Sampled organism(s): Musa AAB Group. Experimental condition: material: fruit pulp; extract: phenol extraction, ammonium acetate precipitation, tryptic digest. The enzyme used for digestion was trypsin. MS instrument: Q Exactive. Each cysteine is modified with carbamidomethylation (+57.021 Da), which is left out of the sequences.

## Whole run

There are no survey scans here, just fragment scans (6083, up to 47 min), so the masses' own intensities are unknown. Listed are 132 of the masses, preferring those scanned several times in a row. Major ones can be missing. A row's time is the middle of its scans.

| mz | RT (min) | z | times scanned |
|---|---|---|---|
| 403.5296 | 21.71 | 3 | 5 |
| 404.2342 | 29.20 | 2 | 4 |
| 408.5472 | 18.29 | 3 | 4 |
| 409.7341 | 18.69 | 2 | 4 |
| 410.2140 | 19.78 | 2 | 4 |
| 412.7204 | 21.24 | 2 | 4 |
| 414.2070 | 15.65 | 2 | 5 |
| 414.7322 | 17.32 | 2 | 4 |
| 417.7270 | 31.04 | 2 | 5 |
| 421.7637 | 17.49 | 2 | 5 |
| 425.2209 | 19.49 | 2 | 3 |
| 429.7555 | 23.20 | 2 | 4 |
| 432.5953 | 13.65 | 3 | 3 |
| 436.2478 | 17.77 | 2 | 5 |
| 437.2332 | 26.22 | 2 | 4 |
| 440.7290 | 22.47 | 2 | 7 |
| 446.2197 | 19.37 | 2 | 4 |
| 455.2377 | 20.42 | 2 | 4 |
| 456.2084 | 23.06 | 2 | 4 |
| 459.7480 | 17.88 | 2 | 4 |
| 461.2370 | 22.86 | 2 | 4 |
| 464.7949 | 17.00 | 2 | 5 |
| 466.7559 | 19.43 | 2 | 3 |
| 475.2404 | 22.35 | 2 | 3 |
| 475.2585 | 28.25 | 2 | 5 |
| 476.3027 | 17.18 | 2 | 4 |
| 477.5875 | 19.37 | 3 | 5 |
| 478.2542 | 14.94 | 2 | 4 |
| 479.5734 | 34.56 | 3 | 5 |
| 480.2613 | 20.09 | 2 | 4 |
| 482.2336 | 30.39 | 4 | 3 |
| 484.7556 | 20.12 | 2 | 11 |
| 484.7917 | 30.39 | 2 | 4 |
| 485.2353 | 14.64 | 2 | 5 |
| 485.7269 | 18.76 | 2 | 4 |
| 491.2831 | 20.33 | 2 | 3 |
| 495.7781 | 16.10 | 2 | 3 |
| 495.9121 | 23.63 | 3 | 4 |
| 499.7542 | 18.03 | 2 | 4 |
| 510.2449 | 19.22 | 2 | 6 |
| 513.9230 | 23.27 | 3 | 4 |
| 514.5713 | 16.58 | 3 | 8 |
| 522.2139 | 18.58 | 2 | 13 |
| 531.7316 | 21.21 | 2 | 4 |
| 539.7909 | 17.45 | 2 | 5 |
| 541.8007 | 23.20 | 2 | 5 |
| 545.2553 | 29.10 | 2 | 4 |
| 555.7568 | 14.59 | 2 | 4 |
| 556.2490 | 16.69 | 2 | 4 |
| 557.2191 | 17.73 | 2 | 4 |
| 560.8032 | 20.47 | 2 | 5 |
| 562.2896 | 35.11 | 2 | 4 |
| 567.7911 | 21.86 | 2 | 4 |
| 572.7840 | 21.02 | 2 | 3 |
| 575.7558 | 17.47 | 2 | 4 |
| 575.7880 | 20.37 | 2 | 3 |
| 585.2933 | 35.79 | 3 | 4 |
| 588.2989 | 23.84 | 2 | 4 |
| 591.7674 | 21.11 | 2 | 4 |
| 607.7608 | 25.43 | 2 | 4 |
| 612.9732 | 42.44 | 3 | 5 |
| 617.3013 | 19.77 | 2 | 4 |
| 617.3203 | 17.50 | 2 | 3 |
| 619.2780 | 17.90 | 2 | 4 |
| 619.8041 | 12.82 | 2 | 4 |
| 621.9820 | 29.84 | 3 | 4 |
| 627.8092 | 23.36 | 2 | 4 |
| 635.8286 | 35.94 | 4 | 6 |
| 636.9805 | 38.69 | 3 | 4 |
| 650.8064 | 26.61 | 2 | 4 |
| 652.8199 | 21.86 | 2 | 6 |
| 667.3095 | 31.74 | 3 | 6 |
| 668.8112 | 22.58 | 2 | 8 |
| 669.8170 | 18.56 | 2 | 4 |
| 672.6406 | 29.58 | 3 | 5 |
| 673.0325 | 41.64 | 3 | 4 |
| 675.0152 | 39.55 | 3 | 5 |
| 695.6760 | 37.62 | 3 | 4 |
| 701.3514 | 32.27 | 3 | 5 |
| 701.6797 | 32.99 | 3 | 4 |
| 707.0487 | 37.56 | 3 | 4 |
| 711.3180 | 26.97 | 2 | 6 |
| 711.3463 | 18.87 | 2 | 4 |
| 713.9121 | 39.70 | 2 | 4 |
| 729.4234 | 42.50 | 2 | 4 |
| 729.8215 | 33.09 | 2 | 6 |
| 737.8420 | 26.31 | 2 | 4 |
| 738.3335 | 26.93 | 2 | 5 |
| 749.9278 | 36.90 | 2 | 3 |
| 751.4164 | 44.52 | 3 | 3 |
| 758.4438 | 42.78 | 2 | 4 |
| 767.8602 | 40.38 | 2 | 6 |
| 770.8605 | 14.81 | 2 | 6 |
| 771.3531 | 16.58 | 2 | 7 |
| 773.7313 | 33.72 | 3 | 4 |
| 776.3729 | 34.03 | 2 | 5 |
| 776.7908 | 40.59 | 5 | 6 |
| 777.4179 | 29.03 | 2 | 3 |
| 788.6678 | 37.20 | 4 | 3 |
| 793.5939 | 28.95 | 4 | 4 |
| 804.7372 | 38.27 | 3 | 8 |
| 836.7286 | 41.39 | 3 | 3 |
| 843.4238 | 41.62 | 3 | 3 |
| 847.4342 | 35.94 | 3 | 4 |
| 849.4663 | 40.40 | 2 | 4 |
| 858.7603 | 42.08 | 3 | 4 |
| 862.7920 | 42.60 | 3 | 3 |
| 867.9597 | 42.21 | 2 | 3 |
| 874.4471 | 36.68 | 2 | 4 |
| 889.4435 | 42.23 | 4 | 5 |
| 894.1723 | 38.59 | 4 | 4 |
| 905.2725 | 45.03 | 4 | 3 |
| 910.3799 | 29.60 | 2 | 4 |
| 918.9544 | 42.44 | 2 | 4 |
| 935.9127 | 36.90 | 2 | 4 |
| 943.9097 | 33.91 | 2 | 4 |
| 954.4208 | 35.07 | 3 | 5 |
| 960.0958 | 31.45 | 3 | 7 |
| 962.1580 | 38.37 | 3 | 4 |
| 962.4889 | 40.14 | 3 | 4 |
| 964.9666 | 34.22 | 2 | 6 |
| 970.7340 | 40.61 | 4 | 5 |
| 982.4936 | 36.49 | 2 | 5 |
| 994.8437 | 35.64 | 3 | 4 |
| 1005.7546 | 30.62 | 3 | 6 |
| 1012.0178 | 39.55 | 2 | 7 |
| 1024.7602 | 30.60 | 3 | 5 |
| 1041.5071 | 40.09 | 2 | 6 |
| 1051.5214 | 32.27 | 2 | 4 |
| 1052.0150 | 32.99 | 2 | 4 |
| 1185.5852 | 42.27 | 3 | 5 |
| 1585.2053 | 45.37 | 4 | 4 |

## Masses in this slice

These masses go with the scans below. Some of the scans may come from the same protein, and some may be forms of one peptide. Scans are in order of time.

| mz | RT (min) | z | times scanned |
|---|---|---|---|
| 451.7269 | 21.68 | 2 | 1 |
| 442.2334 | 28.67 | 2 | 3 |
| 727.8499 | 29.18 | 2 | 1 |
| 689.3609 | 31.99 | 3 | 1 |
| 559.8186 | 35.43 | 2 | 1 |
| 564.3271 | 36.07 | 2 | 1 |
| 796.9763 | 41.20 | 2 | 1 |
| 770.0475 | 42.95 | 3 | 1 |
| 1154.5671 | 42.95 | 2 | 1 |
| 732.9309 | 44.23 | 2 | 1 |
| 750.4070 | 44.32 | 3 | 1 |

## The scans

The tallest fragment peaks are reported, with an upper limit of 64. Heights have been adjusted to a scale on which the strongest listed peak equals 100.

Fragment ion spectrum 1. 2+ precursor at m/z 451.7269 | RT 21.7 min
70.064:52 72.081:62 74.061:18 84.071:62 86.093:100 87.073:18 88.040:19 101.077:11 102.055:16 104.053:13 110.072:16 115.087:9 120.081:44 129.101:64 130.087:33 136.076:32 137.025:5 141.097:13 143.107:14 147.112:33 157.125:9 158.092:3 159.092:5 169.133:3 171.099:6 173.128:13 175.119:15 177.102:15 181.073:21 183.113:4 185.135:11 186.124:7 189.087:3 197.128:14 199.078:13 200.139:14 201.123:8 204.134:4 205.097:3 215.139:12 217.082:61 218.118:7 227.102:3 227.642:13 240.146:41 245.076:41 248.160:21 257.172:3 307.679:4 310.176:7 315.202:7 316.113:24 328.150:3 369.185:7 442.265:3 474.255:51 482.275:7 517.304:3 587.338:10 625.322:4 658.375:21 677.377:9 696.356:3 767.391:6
Explained peaks: nothing assigned
Best match: unidentified

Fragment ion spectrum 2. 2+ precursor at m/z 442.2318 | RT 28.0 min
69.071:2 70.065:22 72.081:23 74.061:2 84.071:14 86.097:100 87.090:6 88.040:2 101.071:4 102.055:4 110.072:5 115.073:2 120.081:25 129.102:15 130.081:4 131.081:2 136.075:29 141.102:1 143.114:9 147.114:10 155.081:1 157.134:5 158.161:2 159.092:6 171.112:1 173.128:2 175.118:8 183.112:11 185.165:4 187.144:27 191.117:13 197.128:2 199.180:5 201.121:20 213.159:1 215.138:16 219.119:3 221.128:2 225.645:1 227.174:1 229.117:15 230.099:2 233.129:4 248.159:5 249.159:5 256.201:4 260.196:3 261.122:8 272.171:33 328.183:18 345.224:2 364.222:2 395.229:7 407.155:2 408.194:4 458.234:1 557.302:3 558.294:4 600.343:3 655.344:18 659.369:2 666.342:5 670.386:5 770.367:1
Explained peaks: y1 +K (147.114) | y2 +T (248.159) | y3 +F (395.229) | y4 +Y (558.294) | y5 +P (655.344) | y6 +D (770.367) | b2 +ID (229.117) | y1-H2O (129.102) | a2 (201.121) | PY-CO internal (233.129) | PY internal (261.122) | PYF internal (408.194) | P immonium (70.065) | T immonium (74.061) | L/I immonium (86.097) | D immonium (88.040) | F immonium (120.081) | Y immonium (136.075)
Best match: IDPYFTK [confident]
Protein: UDP-arabinopyranose mutase (GSMUA_183060.1, A0A804JPL2, Musa acuminata)

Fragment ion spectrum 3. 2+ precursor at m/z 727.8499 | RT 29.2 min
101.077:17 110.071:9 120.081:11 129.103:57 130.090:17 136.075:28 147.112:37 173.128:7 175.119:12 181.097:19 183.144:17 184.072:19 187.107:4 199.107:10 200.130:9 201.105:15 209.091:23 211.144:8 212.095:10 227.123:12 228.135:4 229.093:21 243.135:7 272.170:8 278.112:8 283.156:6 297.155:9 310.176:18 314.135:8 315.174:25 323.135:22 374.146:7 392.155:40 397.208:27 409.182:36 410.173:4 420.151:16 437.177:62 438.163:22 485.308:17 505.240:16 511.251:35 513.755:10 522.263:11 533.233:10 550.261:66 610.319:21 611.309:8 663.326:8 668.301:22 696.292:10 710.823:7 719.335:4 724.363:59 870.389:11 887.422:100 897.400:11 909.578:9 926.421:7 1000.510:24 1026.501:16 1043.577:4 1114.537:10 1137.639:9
Explained peaks: y1 +K (147.112) | y2 +Y (310.176) | y3 +S (397.208) | y4 +N (511.251) | y5 +V (610.319) | y6 +N (724.363) | y7 +Y (887.422) | y8 +L (1000.510) | y11 2+ +PNN (663.326) | y1-H2O (129.103) | b2-H2O (209.091) | b3-H2O (323.135) | b4-H2O (437.177) | b4-NH3 (438.163) | b5-H2O (550.261) | a2 (199.107) | prec-NH3 2+ (719.335) | NL internal (228.135) | NN internal (229.093) | YN internal (278.112) | NNLY internal (505.240) | Y immonium (136.075)
Best match: EPNNLYNVNSYK [confident]
Protein: (wild Malaysian banana) hypothetical protein (GSMUA_261570.1, A0A804J2L4, Musa acuminata)

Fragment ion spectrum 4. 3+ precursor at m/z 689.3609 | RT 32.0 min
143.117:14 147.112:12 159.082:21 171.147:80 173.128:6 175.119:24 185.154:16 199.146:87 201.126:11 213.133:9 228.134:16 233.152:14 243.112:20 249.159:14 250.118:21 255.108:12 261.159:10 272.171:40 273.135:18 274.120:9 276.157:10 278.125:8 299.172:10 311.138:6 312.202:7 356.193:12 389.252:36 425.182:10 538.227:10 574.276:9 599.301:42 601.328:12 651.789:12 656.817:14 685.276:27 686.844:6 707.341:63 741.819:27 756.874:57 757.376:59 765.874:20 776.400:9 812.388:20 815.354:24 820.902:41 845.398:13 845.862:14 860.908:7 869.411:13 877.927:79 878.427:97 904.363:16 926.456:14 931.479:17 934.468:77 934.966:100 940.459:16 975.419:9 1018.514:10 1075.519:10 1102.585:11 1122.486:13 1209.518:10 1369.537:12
Explained peaks: y1 +R (175.119) | y3 +LT (389.252) | y5 +PD (601.328) | y9 2+ (599.301) | y10 2+ +D (656.817) | y11 2+ +T (707.341) | y12 2+ +V (756.874) | y13 2+ +Q (820.902) | y14 2+ +N (877.927) | y15 2+ +I (934.468) | b2 +VV (199.146) | y13-NH3 2+ (812.388) | y14-NH3 2+ (869.411) | a2 (171.147) | IN internal (228.134) | INQ internal (356.193) | y12 2+ M+1 (757.376) | y14 2+ M+1 (878.427) | y15 2+ M+1 (934.966)
Best match: VVINQVTDNYYRPDLTR [confident]
Protein: (wild Malaysian banana) hypothetical protein (GSMUA_261570.1, A0A804J2L4, Musa acuminata)

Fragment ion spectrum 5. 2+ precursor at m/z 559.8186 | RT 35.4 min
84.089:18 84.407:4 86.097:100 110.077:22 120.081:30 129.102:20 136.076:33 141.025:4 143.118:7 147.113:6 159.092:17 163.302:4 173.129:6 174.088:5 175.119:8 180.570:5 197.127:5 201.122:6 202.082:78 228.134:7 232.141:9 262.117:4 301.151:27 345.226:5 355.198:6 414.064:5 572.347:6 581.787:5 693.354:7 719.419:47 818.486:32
Explained peaks: y1 +R (175.119) | y2 +G (232.141) | y3 +I (345.226) | y5 +NL (572.347) | y6 +F (719.419) | y7 +V (818.486) | b2 +SN (202.082) | b3 +V (301.151) | a2 (174.088) | NL internal (228.134) | FN internal (262.117) | L/I immonium (86.097) | F immonium (120.081)
Best match: SNVVFNLIGR [confident]
Protein: (wild Malaysian banana) hypothetical protein (GSMUA_109790.1, A0A804IL00, Musa acuminata)

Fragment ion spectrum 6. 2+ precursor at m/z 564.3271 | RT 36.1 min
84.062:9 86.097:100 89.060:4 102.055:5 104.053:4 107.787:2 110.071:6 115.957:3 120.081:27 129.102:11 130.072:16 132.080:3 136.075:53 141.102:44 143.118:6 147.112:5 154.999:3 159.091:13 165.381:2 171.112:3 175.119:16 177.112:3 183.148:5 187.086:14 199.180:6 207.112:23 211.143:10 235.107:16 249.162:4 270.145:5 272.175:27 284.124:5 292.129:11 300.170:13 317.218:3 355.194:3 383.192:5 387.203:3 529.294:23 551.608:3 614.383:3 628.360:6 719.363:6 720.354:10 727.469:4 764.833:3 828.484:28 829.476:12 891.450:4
Explained peaks: y1 +K (147.112) | y3 +AV (317.218) | y5 +PD (529.294) | y6 +V (628.360) | y8 +SL (828.484) | b2 +LW (300.170) | b3 +S (387.203) | y1-H2O (129.102) | a2 (272.175) | PDA internal (284.124) | VPDA internal (383.192) | L/I immonium (86.097) | W immonium (159.091)
Best match: LWSLVPDAVK [confident]
Protein: (wild Malaysian banana) hypothetical protein (GSMUA_154020.1, A0A804JDU4, Musa acuminata)

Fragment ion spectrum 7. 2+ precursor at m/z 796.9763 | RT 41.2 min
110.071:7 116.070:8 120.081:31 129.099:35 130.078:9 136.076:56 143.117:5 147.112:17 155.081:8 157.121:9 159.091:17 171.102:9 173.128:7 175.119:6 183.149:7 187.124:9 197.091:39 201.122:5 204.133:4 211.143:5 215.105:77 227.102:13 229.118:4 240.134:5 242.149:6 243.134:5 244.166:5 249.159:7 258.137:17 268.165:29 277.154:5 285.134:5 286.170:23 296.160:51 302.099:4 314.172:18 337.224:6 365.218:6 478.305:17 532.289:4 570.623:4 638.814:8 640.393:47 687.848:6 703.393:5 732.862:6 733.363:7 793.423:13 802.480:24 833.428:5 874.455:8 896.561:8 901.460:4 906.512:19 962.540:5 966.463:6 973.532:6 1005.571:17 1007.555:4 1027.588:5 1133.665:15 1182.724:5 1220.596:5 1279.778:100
Explained peaks: y1 +K (147.112) | y6 (802.480) | y10 (1182.724) | y11 +P (1279.778) | y11 2+ (640.393) | b2 +[Acetyl]-AT (215.105) | b3 +V (314.172) | b2-H2O (197.091) | b3-H2O (296.160) | PG internal (155.081) | TV-CO internal (173.128) | PL-CO internal (183.149) | TV internal (201.122) | PL internal (211.143) | EI internal (243.134) | GPL internal (268.165) | PGPL internal (365.218) | PGPLI internal (478.305) | W immonium (159.091)
Best match: [Acetyl]-ATVPGPLIWEIVKK [possible]
Protein: (wild Malaysian banana) hypothetical protein (GSMUA_261570.1, A0A804J2L4, Musa acuminata), if the peptide is right

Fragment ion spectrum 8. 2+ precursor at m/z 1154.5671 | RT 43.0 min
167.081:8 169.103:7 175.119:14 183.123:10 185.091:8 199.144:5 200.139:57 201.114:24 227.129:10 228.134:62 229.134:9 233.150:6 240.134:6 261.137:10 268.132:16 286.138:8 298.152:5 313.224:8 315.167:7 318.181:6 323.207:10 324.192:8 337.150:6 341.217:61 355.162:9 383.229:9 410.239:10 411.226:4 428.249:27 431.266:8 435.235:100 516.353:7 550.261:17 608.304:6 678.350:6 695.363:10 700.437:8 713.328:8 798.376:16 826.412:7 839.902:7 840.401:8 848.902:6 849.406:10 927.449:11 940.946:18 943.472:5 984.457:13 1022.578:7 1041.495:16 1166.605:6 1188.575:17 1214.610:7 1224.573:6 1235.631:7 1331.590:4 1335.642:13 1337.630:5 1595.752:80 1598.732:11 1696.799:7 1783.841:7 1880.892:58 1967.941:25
Explained peaks: y1 +R (175.119) | y3 +PY (435.235) | y4 +D (550.261) | y5 +Y (713.328) | y6 +L (826.412) | y7 +T (927.449) | y8 +N (1041.495) | y9 +F (1188.575) | y10 +F (1335.642) | y12 +PY (1595.752) | y12 2+ (798.376) | y13 +T (1696.799) | y13 2+ (848.902) | y14 +S (1783.841) | y15 +P (1880.892) | y15 2+ (940.946) | y16 +S (1967.941) | y16 2+ (984.457) | b2 +NL (228.134) | b3 +L (341.217) | b4 +S (428.249) | y13-H2O 2+ (839.902) | y13-NH3 2+ (840.401) | b3-H2O (323.207) | b3-NH3 (324.192) | b4-H2O (410.239) | b4-NH3 (411.226) | b7-H2O (695.363) | a2 (200.139) | a3 (313.224) | SP-H2O internal (167.081) | SP internal (185.091) | PST internal (286.138) | y13 2+ M+1 (849.406)
Best match: NLLSPSTPYFFNTLYDPYR [confident]
Protein: UDP-arabinopyranose mutase (GSMUA_183060.1, A0A804JPL2, Musa acuminata)

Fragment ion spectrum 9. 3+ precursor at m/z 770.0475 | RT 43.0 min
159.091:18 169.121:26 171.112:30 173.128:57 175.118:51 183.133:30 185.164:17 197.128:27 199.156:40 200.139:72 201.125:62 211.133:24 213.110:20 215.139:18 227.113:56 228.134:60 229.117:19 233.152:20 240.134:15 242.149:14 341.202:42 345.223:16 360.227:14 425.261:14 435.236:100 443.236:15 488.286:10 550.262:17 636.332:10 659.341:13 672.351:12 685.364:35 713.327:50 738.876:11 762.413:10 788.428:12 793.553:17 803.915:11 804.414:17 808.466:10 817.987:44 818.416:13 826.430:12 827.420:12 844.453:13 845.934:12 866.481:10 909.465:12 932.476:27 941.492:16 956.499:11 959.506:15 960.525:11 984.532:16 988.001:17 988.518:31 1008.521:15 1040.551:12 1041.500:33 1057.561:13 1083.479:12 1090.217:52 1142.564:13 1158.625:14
Same neutral mass as scan 8, at another charge and at about the same time. Shared peaks include that scan's b2, y1, y3, y4, y5 and y8.
Explained peaks: y1 +R (175.118) | y3 +PY (435.236) | y4 +D (550.262) | y5 +Y (713.327) | y8 +NTL (1041.500) | b2 +NL (228.134) | a2 (200.139)
Best match: NLLSPSTPYFFNTLYDPYR [probable]
Protein: UDP-arabinopyranose mutase (GSMUA_183060.1, A0A804JPL2, Musa acuminata)

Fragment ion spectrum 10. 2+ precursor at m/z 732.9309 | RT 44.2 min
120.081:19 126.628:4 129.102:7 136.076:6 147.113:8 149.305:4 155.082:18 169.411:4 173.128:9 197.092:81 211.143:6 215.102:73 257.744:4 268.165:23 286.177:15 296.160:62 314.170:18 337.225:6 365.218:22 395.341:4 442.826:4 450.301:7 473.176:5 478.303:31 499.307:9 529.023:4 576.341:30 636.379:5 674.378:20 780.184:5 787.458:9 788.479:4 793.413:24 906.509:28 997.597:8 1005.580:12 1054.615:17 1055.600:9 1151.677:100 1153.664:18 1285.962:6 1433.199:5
Explained peaks: y1 +K (147.113) | y5 (674.378) | y6 +I (787.458) | y8 +PL (997.597) | y8 2+ (499.307) | y9 +G (1054.615) | y10 +P (1151.677) | y10 2+ (576.341) | b2 +[Acetyl]-AT (215.102) | b3 +V (314.170) | y1-H2O (129.102) | b2-H2O (197.092) | b3-H2O (296.160) | a3 (286.177) | PG internal (155.082) | PL internal (211.143) | GPL internal (268.165) | PGPL internal (365.218) | PGPLI internal (478.303)
Best match: [Acetyl]-ATVPGPLIWEIVK [probable]
Protein: (wild Malaysian banana) hypothetical protein (GSMUA_261570.1, A0A804J2L4, Musa acuminata)

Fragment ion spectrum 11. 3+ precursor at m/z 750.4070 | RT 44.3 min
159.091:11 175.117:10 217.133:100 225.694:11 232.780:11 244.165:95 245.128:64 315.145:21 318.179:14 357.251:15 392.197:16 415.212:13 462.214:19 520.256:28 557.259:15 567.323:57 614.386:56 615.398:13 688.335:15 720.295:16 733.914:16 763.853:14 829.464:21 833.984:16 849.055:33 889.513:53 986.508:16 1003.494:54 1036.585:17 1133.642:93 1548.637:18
Explained peaks: y2 +PK (244.165) | y3 +L (357.251) | y6 +SVA (614.386) | y8 +FQ (889.513) | y9 +F (1036.585) | y10 +P (1133.642) | y10 2+ (567.323) | b3 +GIF (318.179) | b8 (1003.494) | PF-CO internal (217.133) | PF internal (245.128) | WQ internal (315.145) | PFF internal (392.197) | FWQ internal (462.214) | PFFQ internal (520.256) | W immonium (159.091)
Best match: GIFWQEELIPFFQSVALPK [probable]
Protein: UDP-arabinopyranose mutase (GSMUA_183060.1, A0A804JPL2, Musa acuminata)

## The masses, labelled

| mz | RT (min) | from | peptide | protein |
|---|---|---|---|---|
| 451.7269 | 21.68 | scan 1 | unlabelled | - |
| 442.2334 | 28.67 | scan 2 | IDPYFTK | UDP-arabinopyranose mutase (A0A804JPL2) |
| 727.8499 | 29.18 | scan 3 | EPNNLYNVNSYK | (wild Malaysian banana) hypothetical protein (A0A804J2L4) |
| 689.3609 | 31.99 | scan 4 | VVINQVTDNYYRPDLTR | (wild Malaysian banana) hypothetical protein (A0A804J2L4) |
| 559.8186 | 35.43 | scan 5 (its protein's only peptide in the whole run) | SNVVFNLIGR | (wild Malaysian banana) hypothetical protein (A0A804IL00) (rests on one peptide) |
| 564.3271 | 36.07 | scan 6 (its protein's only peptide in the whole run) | LWSLVPDAVK | (wild Malaysian banana) hypothetical protein (A0A804JDU4) (rests on one peptide) |
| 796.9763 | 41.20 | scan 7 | [Acetyl]-ATVPGPLIWEIVKK (uncertain) | (wild Malaysian banana) hypothetical protein (A0A804J2L4), if the peptide is right |
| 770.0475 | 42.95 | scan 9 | NLLSPSTPYFFNTLYDPYR | UDP-arabinopyranose mutase (A0A804JPL2) |
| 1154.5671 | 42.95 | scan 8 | NLLSPSTPYFFNTLYDPYR | UDP-arabinopyranose mutase (A0A804JPL2) |
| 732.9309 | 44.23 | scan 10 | [Acetyl]-ATVPGPLIWEIVK | (wild Malaysian banana) hypothetical protein (A0A804J2L4) |
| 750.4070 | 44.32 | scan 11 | GIFWQEELIPFFQSVALPK | UDP-arabinopyranose mutase (A0A804JPL2) |

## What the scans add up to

- Scans 2, 8, 9 and 11: 3 peptides of UDP-arabinopyranose mutase (GSMUA_183060.1, A0A804JPL2, Musa acuminata). These scans cover residues 130-148, 286-304 and 327-333 of its 363 residues.
- Scans 3, 4 and 10: 3 peptides of (wild Malaysian banana) hypothetical protein (GSMUA_261570.1, A0A804J2L4, Musa acuminata). These scans cover residues 2-14, 36-47 and 100-116 of its 148 residues. Scan 7 may belong here too.